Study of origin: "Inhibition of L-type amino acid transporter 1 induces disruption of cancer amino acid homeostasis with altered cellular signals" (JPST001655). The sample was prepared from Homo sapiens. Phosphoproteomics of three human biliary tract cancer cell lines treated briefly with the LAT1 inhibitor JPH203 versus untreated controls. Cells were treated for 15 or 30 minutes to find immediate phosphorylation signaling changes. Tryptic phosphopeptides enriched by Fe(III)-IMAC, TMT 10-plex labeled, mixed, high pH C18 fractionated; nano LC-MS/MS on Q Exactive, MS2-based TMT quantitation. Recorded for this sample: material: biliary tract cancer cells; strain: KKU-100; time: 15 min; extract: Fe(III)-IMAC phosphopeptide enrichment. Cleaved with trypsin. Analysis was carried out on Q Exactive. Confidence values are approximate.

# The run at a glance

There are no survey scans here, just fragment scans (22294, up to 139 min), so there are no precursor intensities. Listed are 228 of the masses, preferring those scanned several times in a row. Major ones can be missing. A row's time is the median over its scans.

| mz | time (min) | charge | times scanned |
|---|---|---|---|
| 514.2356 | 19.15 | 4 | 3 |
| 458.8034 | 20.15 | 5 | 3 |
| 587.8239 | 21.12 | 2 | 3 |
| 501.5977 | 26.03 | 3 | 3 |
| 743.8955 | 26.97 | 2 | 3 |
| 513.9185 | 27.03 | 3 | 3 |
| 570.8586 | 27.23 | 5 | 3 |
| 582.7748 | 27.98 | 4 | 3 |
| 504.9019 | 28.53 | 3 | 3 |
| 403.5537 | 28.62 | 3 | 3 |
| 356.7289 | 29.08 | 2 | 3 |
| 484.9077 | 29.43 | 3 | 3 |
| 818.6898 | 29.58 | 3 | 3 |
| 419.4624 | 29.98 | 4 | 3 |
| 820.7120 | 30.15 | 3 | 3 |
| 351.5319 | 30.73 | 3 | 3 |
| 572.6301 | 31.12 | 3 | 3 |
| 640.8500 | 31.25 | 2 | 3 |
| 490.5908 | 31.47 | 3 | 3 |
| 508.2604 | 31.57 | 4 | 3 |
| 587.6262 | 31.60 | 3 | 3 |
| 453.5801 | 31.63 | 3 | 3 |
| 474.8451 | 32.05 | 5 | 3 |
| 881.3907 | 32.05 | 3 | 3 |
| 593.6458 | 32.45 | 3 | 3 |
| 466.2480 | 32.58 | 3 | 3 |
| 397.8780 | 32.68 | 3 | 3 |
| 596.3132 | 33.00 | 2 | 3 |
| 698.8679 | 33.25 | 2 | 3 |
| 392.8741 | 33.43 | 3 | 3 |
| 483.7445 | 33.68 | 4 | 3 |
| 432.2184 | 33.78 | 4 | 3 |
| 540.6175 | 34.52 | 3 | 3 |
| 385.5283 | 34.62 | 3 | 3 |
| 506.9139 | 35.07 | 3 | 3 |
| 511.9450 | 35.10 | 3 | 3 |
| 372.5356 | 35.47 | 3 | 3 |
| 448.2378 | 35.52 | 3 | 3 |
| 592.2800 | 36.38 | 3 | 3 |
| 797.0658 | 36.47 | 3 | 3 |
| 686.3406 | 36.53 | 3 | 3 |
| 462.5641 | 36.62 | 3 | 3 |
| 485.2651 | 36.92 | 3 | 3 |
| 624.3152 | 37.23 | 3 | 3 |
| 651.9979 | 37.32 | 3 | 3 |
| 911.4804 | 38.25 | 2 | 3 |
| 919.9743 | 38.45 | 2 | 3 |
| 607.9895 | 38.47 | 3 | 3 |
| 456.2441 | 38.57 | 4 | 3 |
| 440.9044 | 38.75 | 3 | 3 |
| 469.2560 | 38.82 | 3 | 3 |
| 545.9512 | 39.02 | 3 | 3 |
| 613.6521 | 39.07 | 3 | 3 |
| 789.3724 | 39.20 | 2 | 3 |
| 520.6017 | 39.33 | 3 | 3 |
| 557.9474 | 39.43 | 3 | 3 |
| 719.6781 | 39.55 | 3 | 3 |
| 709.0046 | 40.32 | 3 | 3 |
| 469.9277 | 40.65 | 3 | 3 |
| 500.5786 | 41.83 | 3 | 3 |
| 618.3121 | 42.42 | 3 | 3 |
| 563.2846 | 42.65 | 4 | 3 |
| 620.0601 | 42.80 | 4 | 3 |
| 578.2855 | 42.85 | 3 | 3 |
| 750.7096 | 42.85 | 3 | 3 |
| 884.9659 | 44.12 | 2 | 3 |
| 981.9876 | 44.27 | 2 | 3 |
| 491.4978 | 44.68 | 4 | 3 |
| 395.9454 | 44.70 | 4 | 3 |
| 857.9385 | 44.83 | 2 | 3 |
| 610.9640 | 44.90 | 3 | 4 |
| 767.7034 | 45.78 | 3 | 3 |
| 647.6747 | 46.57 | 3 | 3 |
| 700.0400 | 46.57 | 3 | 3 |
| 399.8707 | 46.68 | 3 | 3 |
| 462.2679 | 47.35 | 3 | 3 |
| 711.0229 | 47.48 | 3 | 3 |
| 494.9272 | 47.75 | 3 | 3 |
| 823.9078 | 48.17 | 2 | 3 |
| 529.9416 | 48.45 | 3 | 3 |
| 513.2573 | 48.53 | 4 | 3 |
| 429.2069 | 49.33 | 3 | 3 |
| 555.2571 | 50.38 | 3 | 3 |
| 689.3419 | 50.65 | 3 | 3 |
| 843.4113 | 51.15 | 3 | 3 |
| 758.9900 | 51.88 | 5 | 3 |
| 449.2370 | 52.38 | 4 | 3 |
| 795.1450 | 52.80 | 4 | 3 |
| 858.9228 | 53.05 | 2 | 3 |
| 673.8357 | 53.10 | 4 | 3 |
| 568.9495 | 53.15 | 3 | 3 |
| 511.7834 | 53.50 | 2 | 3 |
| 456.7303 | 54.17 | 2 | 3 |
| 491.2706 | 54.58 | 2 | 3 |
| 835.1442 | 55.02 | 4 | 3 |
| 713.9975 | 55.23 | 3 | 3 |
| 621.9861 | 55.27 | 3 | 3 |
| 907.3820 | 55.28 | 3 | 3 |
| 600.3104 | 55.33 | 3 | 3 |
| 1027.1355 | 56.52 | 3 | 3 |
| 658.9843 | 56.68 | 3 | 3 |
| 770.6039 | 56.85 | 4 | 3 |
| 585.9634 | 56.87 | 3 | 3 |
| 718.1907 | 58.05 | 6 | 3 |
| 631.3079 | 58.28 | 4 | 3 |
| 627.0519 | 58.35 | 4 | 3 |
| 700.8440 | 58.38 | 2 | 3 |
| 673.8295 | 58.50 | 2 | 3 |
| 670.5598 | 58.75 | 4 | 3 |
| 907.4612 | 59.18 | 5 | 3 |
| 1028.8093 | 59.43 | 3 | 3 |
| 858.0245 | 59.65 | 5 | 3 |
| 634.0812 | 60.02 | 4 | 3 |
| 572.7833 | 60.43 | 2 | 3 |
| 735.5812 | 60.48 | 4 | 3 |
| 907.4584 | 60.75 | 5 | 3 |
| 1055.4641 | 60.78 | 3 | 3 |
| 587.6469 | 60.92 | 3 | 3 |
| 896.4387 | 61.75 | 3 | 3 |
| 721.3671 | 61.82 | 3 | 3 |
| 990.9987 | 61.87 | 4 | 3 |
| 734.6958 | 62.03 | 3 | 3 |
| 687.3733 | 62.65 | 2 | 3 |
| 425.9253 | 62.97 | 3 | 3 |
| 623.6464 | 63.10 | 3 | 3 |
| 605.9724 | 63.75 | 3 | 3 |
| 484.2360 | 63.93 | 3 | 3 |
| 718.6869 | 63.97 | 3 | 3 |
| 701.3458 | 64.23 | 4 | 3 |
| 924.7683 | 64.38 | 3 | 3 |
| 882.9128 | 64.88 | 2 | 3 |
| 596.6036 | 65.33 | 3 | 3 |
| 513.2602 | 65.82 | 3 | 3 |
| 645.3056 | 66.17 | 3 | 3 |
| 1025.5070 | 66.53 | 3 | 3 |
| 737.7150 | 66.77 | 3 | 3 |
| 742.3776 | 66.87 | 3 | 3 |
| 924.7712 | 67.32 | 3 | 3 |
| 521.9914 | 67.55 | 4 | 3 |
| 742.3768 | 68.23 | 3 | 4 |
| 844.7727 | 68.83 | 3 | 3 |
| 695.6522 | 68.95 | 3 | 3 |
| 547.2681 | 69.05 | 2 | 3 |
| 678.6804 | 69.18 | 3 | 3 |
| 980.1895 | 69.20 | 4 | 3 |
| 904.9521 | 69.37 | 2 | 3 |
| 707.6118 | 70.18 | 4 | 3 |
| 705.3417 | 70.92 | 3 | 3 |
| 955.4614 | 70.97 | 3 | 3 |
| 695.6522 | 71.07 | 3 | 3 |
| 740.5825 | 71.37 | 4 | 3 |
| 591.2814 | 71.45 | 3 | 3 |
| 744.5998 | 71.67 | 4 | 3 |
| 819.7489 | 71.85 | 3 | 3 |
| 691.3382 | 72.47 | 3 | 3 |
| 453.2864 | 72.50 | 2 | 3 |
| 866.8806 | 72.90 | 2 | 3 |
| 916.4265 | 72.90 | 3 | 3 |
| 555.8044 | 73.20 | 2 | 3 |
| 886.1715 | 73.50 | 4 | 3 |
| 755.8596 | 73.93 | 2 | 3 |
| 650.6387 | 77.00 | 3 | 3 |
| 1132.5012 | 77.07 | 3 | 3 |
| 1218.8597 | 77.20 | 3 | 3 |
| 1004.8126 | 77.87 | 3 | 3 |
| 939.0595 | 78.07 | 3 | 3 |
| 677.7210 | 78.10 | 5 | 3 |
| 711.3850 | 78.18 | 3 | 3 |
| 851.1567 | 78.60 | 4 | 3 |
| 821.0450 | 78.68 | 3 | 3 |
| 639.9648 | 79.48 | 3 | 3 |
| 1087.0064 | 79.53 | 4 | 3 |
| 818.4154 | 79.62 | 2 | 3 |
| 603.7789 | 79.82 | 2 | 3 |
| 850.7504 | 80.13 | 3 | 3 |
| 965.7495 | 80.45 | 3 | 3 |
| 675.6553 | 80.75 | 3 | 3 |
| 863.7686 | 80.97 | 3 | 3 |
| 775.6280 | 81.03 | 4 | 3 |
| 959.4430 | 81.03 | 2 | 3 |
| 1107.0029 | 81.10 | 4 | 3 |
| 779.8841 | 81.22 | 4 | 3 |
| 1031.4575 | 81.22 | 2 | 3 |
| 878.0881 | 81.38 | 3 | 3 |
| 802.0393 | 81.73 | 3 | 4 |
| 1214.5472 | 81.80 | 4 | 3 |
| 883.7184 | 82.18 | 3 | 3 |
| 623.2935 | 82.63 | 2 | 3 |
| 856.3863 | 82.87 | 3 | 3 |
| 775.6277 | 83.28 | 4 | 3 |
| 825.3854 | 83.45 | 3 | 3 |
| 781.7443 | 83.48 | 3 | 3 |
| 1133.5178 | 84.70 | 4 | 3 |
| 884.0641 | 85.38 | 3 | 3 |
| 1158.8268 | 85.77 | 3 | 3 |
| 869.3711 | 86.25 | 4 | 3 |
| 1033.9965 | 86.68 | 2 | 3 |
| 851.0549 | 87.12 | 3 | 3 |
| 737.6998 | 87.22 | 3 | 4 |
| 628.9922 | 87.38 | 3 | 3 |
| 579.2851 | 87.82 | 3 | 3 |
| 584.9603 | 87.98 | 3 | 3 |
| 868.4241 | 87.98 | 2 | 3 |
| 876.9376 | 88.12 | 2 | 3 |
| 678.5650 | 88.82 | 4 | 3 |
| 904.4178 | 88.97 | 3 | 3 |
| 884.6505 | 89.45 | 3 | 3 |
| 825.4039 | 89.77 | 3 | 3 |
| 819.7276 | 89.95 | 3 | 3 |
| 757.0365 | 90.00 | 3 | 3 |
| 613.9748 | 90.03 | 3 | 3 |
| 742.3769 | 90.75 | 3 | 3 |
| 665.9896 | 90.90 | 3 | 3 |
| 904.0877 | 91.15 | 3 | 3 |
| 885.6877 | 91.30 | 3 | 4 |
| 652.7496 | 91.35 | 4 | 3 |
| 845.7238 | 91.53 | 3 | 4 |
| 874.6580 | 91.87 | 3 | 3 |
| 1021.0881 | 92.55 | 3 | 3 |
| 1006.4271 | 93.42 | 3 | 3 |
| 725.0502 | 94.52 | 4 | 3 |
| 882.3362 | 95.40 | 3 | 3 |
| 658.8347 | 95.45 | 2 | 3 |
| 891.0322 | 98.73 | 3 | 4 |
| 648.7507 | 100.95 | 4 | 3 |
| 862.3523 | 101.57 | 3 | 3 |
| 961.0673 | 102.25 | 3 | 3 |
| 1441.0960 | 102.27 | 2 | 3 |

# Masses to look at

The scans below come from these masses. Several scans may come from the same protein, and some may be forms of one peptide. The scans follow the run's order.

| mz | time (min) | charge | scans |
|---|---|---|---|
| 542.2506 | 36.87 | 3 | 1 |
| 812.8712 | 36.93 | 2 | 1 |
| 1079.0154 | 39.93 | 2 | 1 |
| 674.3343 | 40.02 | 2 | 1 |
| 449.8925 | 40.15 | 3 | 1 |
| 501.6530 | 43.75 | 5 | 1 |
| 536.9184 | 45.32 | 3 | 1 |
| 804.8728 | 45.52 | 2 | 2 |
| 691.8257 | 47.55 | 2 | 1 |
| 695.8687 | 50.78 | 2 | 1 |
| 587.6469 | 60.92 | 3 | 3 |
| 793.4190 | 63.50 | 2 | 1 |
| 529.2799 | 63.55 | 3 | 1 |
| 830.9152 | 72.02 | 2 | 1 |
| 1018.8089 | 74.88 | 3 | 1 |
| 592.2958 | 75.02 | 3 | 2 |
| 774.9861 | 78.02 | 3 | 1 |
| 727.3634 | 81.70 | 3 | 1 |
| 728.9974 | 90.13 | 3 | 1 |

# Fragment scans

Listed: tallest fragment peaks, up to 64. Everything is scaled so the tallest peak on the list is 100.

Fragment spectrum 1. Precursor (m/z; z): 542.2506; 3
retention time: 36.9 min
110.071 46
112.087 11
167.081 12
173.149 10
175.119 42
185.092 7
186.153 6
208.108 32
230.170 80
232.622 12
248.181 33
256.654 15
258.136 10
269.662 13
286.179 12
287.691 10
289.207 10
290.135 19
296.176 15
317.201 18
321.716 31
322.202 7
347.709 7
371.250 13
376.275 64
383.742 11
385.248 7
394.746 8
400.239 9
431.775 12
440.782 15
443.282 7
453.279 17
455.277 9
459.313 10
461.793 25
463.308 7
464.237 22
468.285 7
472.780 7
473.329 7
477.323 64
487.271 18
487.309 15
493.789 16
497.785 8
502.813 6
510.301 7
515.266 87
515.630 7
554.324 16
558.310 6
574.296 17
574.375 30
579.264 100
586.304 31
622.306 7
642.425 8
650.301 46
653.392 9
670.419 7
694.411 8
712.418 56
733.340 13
Annotated peaks: 376.275: y1, 477.323: y2, 574.375: y3, 287.691: y3++, 317.201: b1, 464.237: b2, 579.264: b3, 650.301: b4, 459.313: y2-H2O, 322.202: y4-H3PO4++, 400.239: b2-CH4SO, 515.266: b3-CH4SO, 586.304: b4-CH4SO, 733.340: b5-CH4SO, 289.207: a1, 622.306: a4, 230.170: cleaved tag
Ranked matches:
  (+229.16)-SM(+15.99)DAM(+15.99)SS(+79.97)PTK(+229.16) | probable, 90%
  (+229.16)-SM(+15.99)DAM(+15.99)S(+79.97)SPTK(+229.16) | unlikely, 10%
Protein: Microtubule-actin cross-linking factor 1, isoforms 1/2/3/4/5 (MACF1, Q9UPN3)

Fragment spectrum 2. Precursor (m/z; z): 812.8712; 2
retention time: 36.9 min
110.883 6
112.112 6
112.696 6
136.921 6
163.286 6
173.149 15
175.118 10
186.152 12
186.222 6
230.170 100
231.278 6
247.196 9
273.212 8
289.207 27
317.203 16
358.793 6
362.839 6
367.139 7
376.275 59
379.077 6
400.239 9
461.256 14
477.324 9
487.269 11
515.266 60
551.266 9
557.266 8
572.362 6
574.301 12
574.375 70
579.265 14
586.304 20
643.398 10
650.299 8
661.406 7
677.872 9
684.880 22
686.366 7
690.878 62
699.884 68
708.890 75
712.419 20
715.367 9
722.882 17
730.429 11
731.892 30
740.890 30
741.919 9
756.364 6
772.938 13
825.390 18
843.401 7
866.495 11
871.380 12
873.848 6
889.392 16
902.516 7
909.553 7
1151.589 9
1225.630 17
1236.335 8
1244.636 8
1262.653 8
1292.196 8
Same neutral mass as scan 1, in a different charge state and at about the same time. A modification may sit on another residue here, which would move the fragments between the two sites. Shared peaks include that scan's b1, b3, b4, y1, y2 and y3.
Annotated peaks: 376.275: y1, 477.324: y2, 574.375: y3, 661.406: y4, 317.203: b1, 579.265: b3, 650.299: b4, 643.398: y4-H2O, 730.429: y5-H3PO4, 400.239: b2-CH4SO, 515.266: b3-CH4SO, 586.304: b4-CH4SO, 289.207: a1, 551.266: a3, 230.170: cleaved tag
Ranked matches:
  (+229.16)-SM(+15.99)DAM(+15.99)S(+79.97)SPTK(+229.16) | likely, 65%
  (+229.16)-SM(+15.99)DAM(+15.99)SS(+79.97)PTK(+229.16) | unlikely, 35%
Protein: Microtubule-actin cross-linking factor 1, isoforms 1/2/3/4/5 (MACF1, Q9UPN3)

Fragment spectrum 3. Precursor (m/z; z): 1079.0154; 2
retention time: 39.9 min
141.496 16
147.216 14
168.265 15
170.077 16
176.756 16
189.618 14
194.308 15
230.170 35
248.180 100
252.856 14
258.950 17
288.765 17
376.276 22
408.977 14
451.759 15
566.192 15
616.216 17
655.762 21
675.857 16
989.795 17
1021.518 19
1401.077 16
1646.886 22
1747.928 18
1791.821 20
Annotated peaks: 376.276: y1, 566.192: b5, 230.170: cleaved tag
Ranked matches:
  (+42.01)-DS(+79.97)LGAVS(+79.97)TRLGFDLFK(+229.16) | unlikely, 35%
  (+42.01)-DS(+79.97)LGAVST(+79.97)RLGFDLFK(+229.16) | unlikely, 20%
Protein: Serpin B13 (SERPINB13, Q9UIV8), if the peptide is right

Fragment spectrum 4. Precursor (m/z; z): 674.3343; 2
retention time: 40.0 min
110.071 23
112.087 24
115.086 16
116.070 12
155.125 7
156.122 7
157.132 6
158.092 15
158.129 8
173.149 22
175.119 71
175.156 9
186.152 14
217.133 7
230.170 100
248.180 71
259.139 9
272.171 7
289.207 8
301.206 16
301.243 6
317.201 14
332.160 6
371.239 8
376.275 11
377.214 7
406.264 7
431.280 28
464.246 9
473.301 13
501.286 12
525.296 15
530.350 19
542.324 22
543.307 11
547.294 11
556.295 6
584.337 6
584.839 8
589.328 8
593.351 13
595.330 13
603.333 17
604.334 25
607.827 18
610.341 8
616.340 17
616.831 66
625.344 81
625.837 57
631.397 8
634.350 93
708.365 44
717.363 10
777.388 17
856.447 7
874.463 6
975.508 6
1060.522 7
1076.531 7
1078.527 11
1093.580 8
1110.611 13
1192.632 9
Annotated peaks: 175.119: y1, 377.214: y3, 464.246: y4, 708.365: y6, 317.201: b1, 473.301: b2, 158.092: y1-NH3, 259.139: y2-NH3, 777.388: y7-H3PO4, 542.324: b3-H3PO4, 289.207: a1, 625.344: precursor-H3PO4++, 332.160: int(PFS), 112.087: immonium R-NH3, 230.170: cleaved tag
Ranked matches:
  (+229.16)-SRS(+79.97)PFSTTR | confident, 99%
Protein: E3 ubiquitin-protein ligase Praja-1 (PJA1, Q8NG27)

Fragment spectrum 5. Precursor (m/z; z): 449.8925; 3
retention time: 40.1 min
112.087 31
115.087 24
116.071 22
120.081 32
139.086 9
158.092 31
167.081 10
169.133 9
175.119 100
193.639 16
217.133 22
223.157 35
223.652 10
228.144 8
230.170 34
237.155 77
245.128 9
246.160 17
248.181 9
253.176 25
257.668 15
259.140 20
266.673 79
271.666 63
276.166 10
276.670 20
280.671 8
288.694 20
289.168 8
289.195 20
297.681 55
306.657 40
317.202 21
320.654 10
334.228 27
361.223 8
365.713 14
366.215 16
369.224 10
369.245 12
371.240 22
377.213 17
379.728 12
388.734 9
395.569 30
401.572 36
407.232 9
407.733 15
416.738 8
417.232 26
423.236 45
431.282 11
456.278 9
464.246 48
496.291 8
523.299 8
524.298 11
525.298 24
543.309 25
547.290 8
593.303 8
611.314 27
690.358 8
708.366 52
The same neutral mass as scan 4, at another charge and at about the same time. The peaks in common include that scan's b1, y1, y3, y4 and y6.
Annotated peaks: 175.119: y1, 276.166: y2, 377.213: y3, 464.246: y4, 611.314: y5, 708.366: y6, 317.202: b1, 237.155: b2++, 320.654: b3++, 158.092: y1-NH3, 259.140: y2-NH3, 593.303: y5-H2O, 690.358: y6-H2O, 456.278: b2-NH3, 271.666: b3-H3PO4++, 417.232: precursor-H3PO4+++, 112.087: immonium R-NH3, 120.081: immonium F, 230.170: cleaved tag
Ranked matches:
  (+229.16)-SRS(+79.97)PFSTTR | confident, 99%
Protein: E3 ubiquitin-protein ligase Praja-1 (PJA1, Q8NG27)

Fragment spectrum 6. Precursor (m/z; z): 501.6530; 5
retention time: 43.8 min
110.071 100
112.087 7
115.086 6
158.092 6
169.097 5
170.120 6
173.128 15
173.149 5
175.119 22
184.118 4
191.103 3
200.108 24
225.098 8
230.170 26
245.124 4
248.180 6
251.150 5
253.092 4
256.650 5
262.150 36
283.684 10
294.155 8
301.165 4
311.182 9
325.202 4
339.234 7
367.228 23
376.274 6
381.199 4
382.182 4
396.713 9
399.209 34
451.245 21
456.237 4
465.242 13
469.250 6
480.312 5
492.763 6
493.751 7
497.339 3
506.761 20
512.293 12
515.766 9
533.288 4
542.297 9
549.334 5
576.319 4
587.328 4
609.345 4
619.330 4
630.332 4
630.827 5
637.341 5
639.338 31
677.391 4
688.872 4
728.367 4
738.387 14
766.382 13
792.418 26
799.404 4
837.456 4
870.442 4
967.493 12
Annotated peaks: 175.119: y1, 262.150: y2, 399.209: y3, 200.108: y3++, 512.293: y4, 256.650: y4++, 728.367: y6, 799.404: y7, 870.442: y8, 967.493: y9, 639.338: y12++, 688.872: y13++, 367.228: b1, 184.118: b1++, 480.312: b2, 158.092: y1-NH3, 245.124: y2-NH3, 381.199: y3-H2O, 382.182: y3-NH3, 191.103: y3-H2O++, 630.332: y12-H2O++, 630.827: y12-NH3++, 549.334: b3-H3PO4, 677.391: b4-H3PO4, 792.418: b5-H3PO4, 396.713: b5-H3PO4++, 465.242: b6-H3PO4++, 515.766: b7-H3PO4++, 339.234: a1, 169.097: int(PA), 225.098: int(HS), 251.150: int(LH), 253.092: int(DH), 311.182: int(PGR), 110.071: immonium H, 112.087: immonium R-NH3, 230.170: cleaved tag
Ranked matches:
  (+229.16)-HLS(+79.97)QDHTVPGRPAASELHSR | confident, 99%
Protein: Histone-lysine N-methyltransferase, H3 lysine-79 specific (DOT1L, Q8TEK3)

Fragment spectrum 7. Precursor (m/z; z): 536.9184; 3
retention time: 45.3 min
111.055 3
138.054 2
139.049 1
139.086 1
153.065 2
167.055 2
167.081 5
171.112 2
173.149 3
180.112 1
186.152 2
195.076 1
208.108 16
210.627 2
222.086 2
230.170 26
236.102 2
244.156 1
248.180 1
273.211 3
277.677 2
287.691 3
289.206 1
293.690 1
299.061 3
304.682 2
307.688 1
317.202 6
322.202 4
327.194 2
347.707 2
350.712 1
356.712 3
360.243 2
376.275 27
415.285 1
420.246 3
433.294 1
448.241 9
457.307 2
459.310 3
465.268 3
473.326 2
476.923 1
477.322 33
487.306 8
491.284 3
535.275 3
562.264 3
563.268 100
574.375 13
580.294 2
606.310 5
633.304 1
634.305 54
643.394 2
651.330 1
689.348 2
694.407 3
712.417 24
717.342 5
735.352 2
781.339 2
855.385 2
Relative to scan 1, this peptide measures about 16.00 Da lighter. Shared peaks include scan 1's b1, y1, y2, y3 and y3++. Shifted by that mass: scan 1's b2 to 448.241, b3 to 563.268, b4 to 634.305.
Annotated peaks: 376.275: y1, 477.322: y2, 574.375: y3, 287.691: y3++, 317.202: b1, 448.241: b2, 563.268: b3, 634.305: b4, 781.339: b5, 459.310: y2-H2O, 643.394: y4-H3PO4, 322.202: y4-H3PO4++, 717.342: b5-CH4SO, 289.206: a1, 420.246: a2, 535.275: a3, 606.310: a4, 230.170: cleaved tag
Ranked matches:
  (+229.16)-SMDAM(+15.99)SS(+79.97)PTK(+229.16) | probable, 95%
Protein: Microtubule-actin cross-linking factor 1, isoforms 1/2/3/4/5 (MACF1, Q9UPN3)

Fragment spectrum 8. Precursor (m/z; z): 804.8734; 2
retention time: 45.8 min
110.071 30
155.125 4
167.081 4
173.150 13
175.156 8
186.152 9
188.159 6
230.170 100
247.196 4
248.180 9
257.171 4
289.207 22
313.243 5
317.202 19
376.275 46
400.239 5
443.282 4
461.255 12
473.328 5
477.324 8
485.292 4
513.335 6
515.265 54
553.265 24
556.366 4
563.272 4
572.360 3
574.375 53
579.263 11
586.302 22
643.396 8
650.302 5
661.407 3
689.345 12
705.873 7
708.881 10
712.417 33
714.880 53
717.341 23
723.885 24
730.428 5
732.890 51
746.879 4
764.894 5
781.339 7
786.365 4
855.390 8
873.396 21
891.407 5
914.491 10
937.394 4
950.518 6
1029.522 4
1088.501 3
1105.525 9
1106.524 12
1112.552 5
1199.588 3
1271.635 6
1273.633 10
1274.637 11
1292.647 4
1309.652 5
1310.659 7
Same neutral mass as scan 7, in a different charge state and at about the same time. A modification may sit on another residue here, which would move the fragments between the two sites. Shared peaks include that scan's b1, b5, y1, y2 and y3.
Annotated peaks: 376.275: y1, 477.324: y2, 574.375: y3, 661.407: y4, 317.202: b1, 579.263: b3, 650.302: b4, 781.339: b5, 556.366: y3-H2O, 643.396: y4-H2O, 730.428: y5-H3PO4, 400.239: b2-CH4SO, 515.265: b3-CH4SO, 586.302: b4-CH4SO, 717.341: b5-CH4SO, 937.394: b7-H3PO4, 289.207: a1, 230.170: cleaved tag
Ranked matches:
  (+229.16)-SM(+15.99)DAMS(+79.97)SPTK(+229.16) | possible, 60%
  (+229.16)-SM(+15.99)DAMSS(+79.97)PTK(+229.16) | unlikely, 35%
Protein: Microtubule-actin cross-linking factor 1, isoforms 1/2/3/4/5 (MACF1, Q9UPN3)

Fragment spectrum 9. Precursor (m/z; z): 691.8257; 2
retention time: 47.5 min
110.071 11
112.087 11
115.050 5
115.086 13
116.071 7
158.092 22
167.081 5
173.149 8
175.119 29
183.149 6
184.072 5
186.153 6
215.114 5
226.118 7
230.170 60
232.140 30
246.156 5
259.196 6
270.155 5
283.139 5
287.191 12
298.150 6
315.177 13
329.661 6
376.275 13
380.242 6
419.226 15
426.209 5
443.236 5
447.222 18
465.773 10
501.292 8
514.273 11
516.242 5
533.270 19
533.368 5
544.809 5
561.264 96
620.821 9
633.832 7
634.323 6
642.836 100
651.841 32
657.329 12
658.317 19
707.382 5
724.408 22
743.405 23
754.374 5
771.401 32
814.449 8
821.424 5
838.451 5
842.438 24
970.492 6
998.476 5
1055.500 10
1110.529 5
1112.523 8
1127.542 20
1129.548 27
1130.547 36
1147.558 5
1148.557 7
Annotated peaks: 175.119: y1, 232.140: y2, 287.191: b1, 447.222: b2, 561.264: b3, 658.317: b4, 771.401: b5, 842.438: b6, 970.492: b7, 158.092: y1-NH3, 215.114: y2-NH3, 315.177: y3-H3PO4, 443.236: y4-H3PO4, 514.273: y5-H3PO4, 724.408: y7-H3PO4, 838.451: y8-H3PO4, 998.476: y9-H3PO4, 754.374: b5-NH3, 259.196: a1, 419.226: a2, 533.270: a3, 743.405: a5, 642.836: precursor-H3PO4++, 112.087: immonium R-NH3, 230.170: cleaved tag
Ranked matches:
  (+229.16)-GC(+57.02)NPLAQT(+79.97)GR | confident, 99%
Protein: Rhophilin-2 (RHPN2, Q8IUC4)

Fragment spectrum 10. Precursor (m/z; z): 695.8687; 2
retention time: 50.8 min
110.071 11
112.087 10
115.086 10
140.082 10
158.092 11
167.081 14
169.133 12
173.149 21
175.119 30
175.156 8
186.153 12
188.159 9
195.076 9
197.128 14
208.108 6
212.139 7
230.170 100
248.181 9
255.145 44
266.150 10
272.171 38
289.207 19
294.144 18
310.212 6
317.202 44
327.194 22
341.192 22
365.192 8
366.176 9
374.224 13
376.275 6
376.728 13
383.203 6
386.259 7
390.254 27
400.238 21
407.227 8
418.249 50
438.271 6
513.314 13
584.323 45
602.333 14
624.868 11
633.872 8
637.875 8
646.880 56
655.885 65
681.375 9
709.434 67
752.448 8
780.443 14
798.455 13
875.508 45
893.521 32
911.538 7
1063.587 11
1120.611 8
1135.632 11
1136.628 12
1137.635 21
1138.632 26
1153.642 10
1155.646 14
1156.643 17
Annotated peaks: 175.119: y1, 272.171: y2, 513.314: y4, 709.434: y6, 317.202: b1, 418.249: b2, 158.092: y1-NH3, 255.145: y2-NH3, 383.203: y3-NH3, 875.508: y8-H3PO4, 584.323: b4-H3PO4, 681.375: b5-H3PO4, 780.443: b6-H3PO4, 893.521: b7-H3PO4, 289.207: a1, 390.254: a2, 646.880: precursor-H3PO4++, 169.133: int(PV-CO), 197.128: int(PV), 310.212: int(PVL), 438.271: int(PVLQ), 112.087: immonium R-NH3, 230.170: cleaved tag
Ranked matches:
  (+229.16)-STPS(+79.97)PVLQPR | confident, 99%
Protein: Histone-lysine N-methyltransferase, H3 lysine-79 specific (DOT1L, Q8TEK3)

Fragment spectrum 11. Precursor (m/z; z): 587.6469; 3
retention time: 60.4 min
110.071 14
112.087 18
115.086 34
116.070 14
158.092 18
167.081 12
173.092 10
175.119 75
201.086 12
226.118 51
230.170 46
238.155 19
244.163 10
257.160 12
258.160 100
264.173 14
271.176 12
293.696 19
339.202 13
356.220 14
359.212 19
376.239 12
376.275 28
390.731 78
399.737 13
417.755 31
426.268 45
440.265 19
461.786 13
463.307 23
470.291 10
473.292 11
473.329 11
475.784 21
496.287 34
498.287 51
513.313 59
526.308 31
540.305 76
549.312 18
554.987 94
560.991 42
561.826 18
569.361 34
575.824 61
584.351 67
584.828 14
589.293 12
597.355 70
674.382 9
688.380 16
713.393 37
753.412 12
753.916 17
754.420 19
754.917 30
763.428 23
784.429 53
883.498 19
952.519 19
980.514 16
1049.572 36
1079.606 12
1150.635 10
Annotated peaks: 175.119: y1, 513.313: y4, 257.160: y4++, 584.351: y5, 713.393: y6, 784.429: y7, 883.498: y8, 359.212: b1, 258.160: b2++, 356.220: b4++, 589.293: b8++, 158.092: y1-NH3, 271.176: y2-NH3, 496.287: y4-NH3, 952.519: y9-H3PO4, 1049.572: y10-H3PO4, 498.287: b2-NH3, 597.355: b3-NH3, 390.731: b5-H3PO4++, 440.265: b6-H3PO4++, 475.784: b7-H3PO4++, 1079.606: b8-H3PO4, 540.305: b8-H3PO4++, 1150.635: b9-H3PO4, 575.824: b9-H3PO4++, 688.380: b11-H3PO4++, 554.987: precursor-H3PO4+++, 173.092: int(AE-CO), 201.086: int(AE), 226.118: int(PQ), 339.202: int(PQL), 112.087: immonium R-NH3, 230.170: cleaved tag
Ranked matches:
  (+229.16)-ERVPS(+79.97)VAEAPQLR | confident, 99%
Protein: KN motif and ankyrin repeat domain-containing protein 2 (KANK2, Q63ZY3)

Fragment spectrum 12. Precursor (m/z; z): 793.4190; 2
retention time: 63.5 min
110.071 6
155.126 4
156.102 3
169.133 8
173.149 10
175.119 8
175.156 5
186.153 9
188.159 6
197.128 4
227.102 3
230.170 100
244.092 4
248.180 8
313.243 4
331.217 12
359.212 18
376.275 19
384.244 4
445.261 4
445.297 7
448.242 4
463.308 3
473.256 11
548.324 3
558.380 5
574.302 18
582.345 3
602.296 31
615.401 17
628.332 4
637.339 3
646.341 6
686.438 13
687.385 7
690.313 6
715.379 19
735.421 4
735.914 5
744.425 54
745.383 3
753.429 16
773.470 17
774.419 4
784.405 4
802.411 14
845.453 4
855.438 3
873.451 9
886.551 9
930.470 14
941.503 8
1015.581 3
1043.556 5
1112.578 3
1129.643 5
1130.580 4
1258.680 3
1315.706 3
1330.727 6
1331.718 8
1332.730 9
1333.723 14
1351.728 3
Annotated peaks: 376.275: y1, 359.212: b1, 473.256: b2, 602.296: b3, 715.379: b4, 802.411: b5, 873.451: b6, 930.470: b7, 1043.556: b8, 445.297: y2-H3PO4, 558.380: y3-H3PO4, 615.401: y4-H3PO4, 686.438: y5-H3PO4, 773.470: y6-H3PO4, 886.551: y7-H3PO4, 1129.643: y9-H3PO4, 855.438: b6-H2O, 1112.578: b9-H3PO4, 331.217: a1, 445.261: a2, 574.302: a3, 687.385: a4, 774.419: a5, 845.453: a6, 744.425: precursor-H3PO4++, 244.092: int(NE), 230.170: cleaved tag
Ranked matches:
  (+229.16)-ENELSAGLS(+79.97)K(+229.16) | confident, 99%
Protein: Geminin (GMNN, O75496)

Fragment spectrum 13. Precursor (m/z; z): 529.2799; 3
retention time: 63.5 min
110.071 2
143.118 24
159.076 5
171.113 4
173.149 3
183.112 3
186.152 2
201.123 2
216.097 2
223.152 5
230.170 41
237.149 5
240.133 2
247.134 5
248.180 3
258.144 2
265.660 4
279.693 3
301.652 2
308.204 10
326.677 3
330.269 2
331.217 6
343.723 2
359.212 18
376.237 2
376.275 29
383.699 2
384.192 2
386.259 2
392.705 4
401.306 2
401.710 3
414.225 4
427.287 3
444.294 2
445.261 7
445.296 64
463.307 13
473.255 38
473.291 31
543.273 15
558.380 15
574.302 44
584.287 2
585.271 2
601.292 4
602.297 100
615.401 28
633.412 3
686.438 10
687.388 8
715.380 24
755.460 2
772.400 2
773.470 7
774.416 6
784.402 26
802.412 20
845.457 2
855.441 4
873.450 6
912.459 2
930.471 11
Same neutral mass as scan 12, at another charge and at about the same time. Shared peaks include scan 12's b1, b2, b3, b4, b5, b6, b7 and y1.
Annotated peaks: 376.275: y1, 543.273: y2, 359.212: b1, 473.255: b2, 602.297: b3, 715.380: b4, 802.412: b5, 873.450: b6, 930.471: b7, 445.296: y2-H3PO4, 223.152: y2-H3PO4++, 558.380: y3-H3PO4, 279.693: y3-H3PO4++, 615.401: y4-H3PO4, 308.204: y4-H3PO4++, 686.438: y5-H3PO4, 343.723: y5-H3PO4++, 773.470: y6-H3PO4, 584.287: b3-H2O, 585.271: b3-NH3, 855.441: b6-H2O, 912.459: b7-H2O, 331.217: a1, 445.261: a2, 574.302: a3, 687.388: a4, 774.416: a5, 845.457: a6, 143.118: int(GL-CO), 159.076: int(SA), 171.113: int(GL), 183.112: int(LS-H2O), 201.123: int(LS), 216.097: int(SAG), 230.170: cleaved tag
Ranked matches:
  (+229.16)-ENELSAGLS(+79.97)K(+229.16) | confident, 99%
Protein: Geminin (GMNN, O75496)

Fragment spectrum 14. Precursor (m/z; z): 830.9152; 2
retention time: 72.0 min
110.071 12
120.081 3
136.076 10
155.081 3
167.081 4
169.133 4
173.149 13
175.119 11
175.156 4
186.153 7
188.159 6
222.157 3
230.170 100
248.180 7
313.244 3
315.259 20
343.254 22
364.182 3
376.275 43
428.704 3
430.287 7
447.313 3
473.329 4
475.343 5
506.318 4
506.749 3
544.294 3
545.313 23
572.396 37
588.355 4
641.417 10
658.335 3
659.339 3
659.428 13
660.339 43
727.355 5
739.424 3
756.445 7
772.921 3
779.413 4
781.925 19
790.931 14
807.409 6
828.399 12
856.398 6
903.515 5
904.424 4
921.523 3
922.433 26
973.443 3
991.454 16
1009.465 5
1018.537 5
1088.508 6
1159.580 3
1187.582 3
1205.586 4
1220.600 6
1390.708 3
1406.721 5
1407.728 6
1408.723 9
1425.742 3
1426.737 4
Annotated peaks: 376.275: y1, 475.343: y2, 572.396: y3, 343.254: b1, 430.287: b2, 545.313: b3, 660.339: b4, 807.409: b5, 922.433: b6, 641.417: y4-H3PO4, 756.445: y5-H3PO4, 903.515: y6-H3PO4, 1018.537: y7-H3PO4, 1220.600: y9-H3PO4, 904.424: b6-H2O, 991.454: b7-H3PO4, 1088.508: b8-H3PO4, 1187.582: b9-H3PO4, 315.259: a1, 779.413: a5, 781.925: precursor-H3PO4++, 120.081: immonium F, 230.170: cleaved tag
Ranked matches:
  (+229.16)-LSDDFDS(+79.97)PVK(+229.16) | confident, 99%
Protein: Remodeling and spacing factor 1 (RSF1, Q96T23)

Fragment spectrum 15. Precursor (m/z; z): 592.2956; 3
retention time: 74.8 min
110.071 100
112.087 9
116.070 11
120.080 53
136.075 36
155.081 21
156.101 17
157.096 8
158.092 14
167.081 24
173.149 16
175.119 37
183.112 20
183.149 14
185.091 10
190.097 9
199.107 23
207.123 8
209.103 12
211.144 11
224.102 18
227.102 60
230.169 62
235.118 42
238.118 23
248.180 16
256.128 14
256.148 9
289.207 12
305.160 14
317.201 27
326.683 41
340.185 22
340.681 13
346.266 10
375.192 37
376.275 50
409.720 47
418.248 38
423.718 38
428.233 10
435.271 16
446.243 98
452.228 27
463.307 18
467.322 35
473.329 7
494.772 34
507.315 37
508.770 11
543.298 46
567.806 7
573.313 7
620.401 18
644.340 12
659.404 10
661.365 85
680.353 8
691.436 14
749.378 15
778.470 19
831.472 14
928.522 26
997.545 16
Annotated peaks: 175.119: y1, 435.271: y3, 661.365: y5, 831.472: y7, 928.522: y8, 317.201: b1, 446.243: b2, 543.298: b3, 680.353: b4, 340.681: b4++, 158.092: y1-NH3, 305.160: y2-NH3, 644.340: y5-NH3, 997.545: y9-H3PO4, 567.806: y10-H3PO4++, 428.233: b2-H2O, 749.378: b5-H3PO4, 375.192: b5-H3PO4++, 423.718: b6-H3PO4++, 452.228: b7-H3PO4++, 508.770: b8-H3PO4++, 289.207: a1, 418.248: a2, 155.081: int(PG), 183.149: int(IP-CO), 199.107: int(EP-CO), 207.123: int(PH-CO), 211.144: int(IP), 227.102: int(EP), 235.118: int(PH), 340.185: int(IPE), 110.071: immonium H, 112.087: immonium R-NH3, 120.080: immonium F, 230.169: cleaved tag
Ranked matches:
  (+229.16)-SEPHS(+79.97)PGIPEIFR | confident, 99%
Protein: Zinc finger protein 280C (ZNF280C, Q8ND82)

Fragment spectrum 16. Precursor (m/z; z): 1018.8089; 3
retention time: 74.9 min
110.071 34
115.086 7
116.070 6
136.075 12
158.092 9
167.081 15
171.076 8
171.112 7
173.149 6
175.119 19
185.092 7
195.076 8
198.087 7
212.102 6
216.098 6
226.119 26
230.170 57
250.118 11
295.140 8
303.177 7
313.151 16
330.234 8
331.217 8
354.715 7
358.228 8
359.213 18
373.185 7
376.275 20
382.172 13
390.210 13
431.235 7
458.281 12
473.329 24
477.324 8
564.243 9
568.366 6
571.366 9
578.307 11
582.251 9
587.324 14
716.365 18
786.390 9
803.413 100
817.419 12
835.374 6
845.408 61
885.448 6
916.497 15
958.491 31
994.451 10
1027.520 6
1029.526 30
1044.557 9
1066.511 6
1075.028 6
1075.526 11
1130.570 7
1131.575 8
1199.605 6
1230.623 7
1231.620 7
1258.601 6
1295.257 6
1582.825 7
Annotated peaks: 175.119: y1, 303.177: y2, 431.235: y3, 578.307: y4, 803.413: y6, 916.497: y7, 1044.557: y8, 1230.623: y10, 359.213: b1, 458.281: b2, 587.324: b3, 716.365: b4, 845.408: b5, 958.491: b6, 1029.526: b7, 1130.570: b8, 158.092: y1-NH3, 786.390: y6-NH3, 1199.605: b9-H2O, 331.217: a1, 226.119: int(PQ), 373.185: int(PQF), 230.170: cleaved tag, 1131.575: b8 13C, 1231.620: y10 13C
Ranked matches:
  (+229.16)-EVEEELATSGGQS(+79.97)PTGEQIPQFQQR | possible, 60%
  (+229.16)-EVEEELATS(+79.97)GGQSPTGEQIPQFQQR | unlikely, 20%
  (+229.16)-EVEEELATSGGQSPT(+79.97)GEQIPQFQQR | unlikely, 15%
Protein: Microtubule-actin cross-linking factor 1, isoforms 1/2/3/4/5 (MACF1, Q9UPN3)

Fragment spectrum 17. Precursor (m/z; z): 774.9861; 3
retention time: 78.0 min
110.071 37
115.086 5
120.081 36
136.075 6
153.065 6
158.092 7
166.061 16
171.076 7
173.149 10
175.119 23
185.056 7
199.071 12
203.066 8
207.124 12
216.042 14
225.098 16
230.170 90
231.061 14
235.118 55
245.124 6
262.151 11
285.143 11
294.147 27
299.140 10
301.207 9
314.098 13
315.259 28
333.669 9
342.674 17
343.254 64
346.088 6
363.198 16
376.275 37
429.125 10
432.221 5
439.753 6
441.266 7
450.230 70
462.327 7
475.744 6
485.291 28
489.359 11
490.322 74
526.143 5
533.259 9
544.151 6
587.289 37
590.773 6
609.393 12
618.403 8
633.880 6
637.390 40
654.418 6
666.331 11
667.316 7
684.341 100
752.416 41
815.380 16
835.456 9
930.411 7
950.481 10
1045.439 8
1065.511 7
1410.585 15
Annotated peaks: 175.119: y1, 262.151: y2, 363.198: y3, 450.230: y4, 587.289: y5, 294.147: y5++, 684.341: y6, 342.674: y6++, 815.380: y7, 930.411: y8, 1045.439: y9, 343.254: b1, 490.322: b2, 637.390: b3, 752.416: b4, 158.092: y1-NH3, 245.124: y2-NH3, 432.221: y4-H2O, 285.143: y5-H2O++, 666.331: y6-H2O, 667.316: y6-NH3, 333.669: y6-H2O++, 835.456: b5-H3PO4, 950.481: b6-H3PO4, 1065.511: b7-H3PO4, 1410.585: b10-H3PO4, 315.259: a1, 462.327: a2, 609.393: a3, 203.066: int(DD-CO), 207.124: int(PH-CO), 225.098: int(HS), 231.061: int(DD), 235.118: int(PH), 346.088: int(DDD), 110.071: immonium H, 120.081: immonium F, 230.170: cleaved tag
Ranked matches:
  (+229.16)-IFFDT(+79.97)DDDDDMPHSTSR | confident, 99%
Protein: E3 ubiquitin-protein ligase Praja-1 (PJA1, Q8NG27)

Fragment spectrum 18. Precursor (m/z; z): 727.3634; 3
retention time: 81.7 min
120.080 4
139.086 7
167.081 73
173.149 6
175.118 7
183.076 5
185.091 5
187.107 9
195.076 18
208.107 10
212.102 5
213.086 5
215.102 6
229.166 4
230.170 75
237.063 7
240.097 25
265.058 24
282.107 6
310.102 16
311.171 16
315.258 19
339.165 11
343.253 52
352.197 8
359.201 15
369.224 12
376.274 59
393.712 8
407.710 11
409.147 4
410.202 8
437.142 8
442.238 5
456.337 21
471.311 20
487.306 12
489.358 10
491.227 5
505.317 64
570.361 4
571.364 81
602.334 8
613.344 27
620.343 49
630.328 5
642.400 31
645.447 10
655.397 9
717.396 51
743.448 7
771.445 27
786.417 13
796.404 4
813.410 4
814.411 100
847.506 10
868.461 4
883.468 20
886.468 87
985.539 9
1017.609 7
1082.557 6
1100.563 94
Annotated peaks: 376.274: y1, 505.317: y2, 620.343: y3, 717.396: y4, 359.201: y4++, 491.227: y6++, 343.253: b1, 456.337: b2, 571.364: b3, 642.400: b4, 771.445: b5, 886.468: b6, 985.539: b7, 1100.563: b8, 487.306: y2-H2O, 602.334: y3-H2O, 786.417: y5-H3PO4, 393.712: y5-H3PO4++, 883.468: y6-H3PO4, 442.238: y6-H3PO4++, 868.461: b6-H2O, 1082.557: b8-H2O, 315.258: a1, 743.448: a5, 185.091: int(PD-CO), 187.107: int(DV-CO), 213.086: int(PD), 215.102: int(DV), 237.063: int(PS(+79.97)-CO), 265.058: int(PS(+79.97)), 230.170: cleaved tag
Ranked matches:
  (+229.16)-LLDAEDVDVPS(+79.97)PDEK(+229.16) | confident, 99%
Protein: Microtubule-actin cross-linking factor 1, isoforms 1/2/3/4/5 (MACF1, Q9UPN3)

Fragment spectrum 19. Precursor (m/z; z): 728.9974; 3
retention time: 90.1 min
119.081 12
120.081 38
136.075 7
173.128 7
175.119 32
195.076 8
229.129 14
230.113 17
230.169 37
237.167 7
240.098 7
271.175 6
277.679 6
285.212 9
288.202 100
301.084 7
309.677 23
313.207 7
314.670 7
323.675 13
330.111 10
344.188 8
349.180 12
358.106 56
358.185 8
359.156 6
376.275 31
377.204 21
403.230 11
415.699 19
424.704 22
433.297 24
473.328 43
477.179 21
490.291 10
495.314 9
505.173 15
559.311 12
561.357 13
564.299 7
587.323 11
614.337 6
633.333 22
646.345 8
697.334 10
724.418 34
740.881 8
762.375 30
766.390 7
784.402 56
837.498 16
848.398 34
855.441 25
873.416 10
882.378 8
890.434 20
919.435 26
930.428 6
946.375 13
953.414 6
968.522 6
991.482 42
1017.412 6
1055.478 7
Annotated peaks: 175.119: y1, 288.202: y2, 403.230: y3, 697.334: y5, 1055.478: y8, 377.204: b1, 490.291: b2, 946.375: b6, 1017.412: b7, 271.175: y2-NH3, 633.333: y5-CH4SO, 762.375: y6-CH4SO, 890.434: y7-CH4SO, 991.482: y8-CH4SO, 559.311: b3-H3PO4, 646.345: b4-H3PO4, 848.398: b6-H3PO4, 882.378: b6-CH4SO, 919.435: b7-H3PO4, 953.414: b7-CH4SO, 359.156: int(TQE), 120.081: immonium F, 230.169: cleaved tag
Ranked matches:
  (+229.16)-M(+15.99)LS(+79.97)SSDAITQEFM(+15.99)DLR | likely, 70%
  (+229.16)-M(+15.99)LSS(+79.97)SDAITQEFM(+15.99)DLR | unlikely, 25%
Protein: Microtubule-actin cross-linking factor 1, isoforms 1/2/3/4/5 (MACF1, Q9UPN3)

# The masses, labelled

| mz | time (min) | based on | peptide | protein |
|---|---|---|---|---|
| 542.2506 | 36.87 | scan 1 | (+229.16)-SM(+15.99)DAM(+15.99)SS(+79.97)PTK(+229.16) (site uncertain) | MACF1 |
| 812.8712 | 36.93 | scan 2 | (+229.16)-SM(+15.99)DAM(+15.99)S(+79.97)SPTK(+229.16) (site uncertain) | MACF1 |
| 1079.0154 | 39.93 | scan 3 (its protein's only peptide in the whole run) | (+42.01)-DS(+79.97)LGAVS(+79.97)TRLGFDLFK(+229.16) (only a guess) | SERPINB13, if the peptide is right (rests on one peptide) |
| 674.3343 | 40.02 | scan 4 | (+229.16)-SRS(+79.97)PFSTTR | PJA1 |
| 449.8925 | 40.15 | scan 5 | (+229.16)-SRS(+79.97)PFSTTR | PJA1 |
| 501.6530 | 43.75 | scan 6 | (+229.16)-HLS(+79.97)QDHTVPGRPAASELHSR | DOT1L |
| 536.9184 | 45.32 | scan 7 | (+229.16)-SMDAM(+15.99)SS(+79.97)PTK(+229.16) | MACF1 |
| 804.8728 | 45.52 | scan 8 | (+229.16)-SM(+15.99)DAMS(+79.97)SPTK(+229.16) (site uncertain) | MACF1 |
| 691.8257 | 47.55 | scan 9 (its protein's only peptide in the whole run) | (+229.16)-GC(+57.02)NPLAQT(+79.97)GR | RHPN2 (rests on one peptide) |
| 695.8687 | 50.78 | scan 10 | (+229.16)-STPS(+79.97)PVLQPR | DOT1L |
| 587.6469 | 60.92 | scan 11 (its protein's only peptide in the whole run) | (+229.16)-ERVPS(+79.97)VAEAPQLR | KANK2 (rests on one peptide) |
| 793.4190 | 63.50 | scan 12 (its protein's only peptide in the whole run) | (+229.16)-ENELSAGLS(+79.97)K(+229.16) | GMNN (rests on one peptide) |
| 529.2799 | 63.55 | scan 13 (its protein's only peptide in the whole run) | (+229.16)-ENELSAGLS(+79.97)K(+229.16) | GMNN (rests on one peptide) |
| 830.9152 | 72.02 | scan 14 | (+229.16)-LSDDFDS(+79.97)PVK(+229.16) | RSF1 |
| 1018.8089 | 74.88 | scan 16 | (+229.16)-EVEEELATSGGQS(+79.97)PTGEQIPQFQQR (site uncertain) | MACF1 |
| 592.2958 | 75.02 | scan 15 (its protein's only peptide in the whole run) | (+229.16)-SEPHS(+79.97)PGIPEIFR | ZNF280C (rests on one peptide) |
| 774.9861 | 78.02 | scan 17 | (+229.16)-IFFDT(+79.97)DDDDDMPHSTSR | PJA1 |
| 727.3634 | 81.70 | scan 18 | (+229.16)-LLDAEDVDVPS(+79.97)PDEK(+229.16) | MACF1 |
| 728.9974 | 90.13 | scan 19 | (+229.16)-M(+15.99)LS(+79.97)SSDAITQEFM(+15.99)DLR (site uncertain) | MACF1 |

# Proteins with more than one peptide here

- Scans 1, 2, 7, 8, 16, 18 and 19: 4 peptides of Microtubule-actin cross-linking factor 1, isoforms 1/2/3/4/5 (MACF1, Q9UPN3). These scans cover residues 270-284, 1374-1389, 4490-4499 and 5580-5604 of its 7388 residues.
- Scans 4, 5 and 17: 2 peptides of E3 ubiquitin-protein ligase Praja-1 (PJA1, Q8NG27). These scans cover residues 68-76 and 273-289 of its 643 residues.
- Scans 6 and 10: 2 peptides of Histone-lysine N-methyltransferase, H3 lysine-79 specific (DOT1L, Q8TEK3). These scans cover residues 784-803 and 899-908 of its 1537 residues.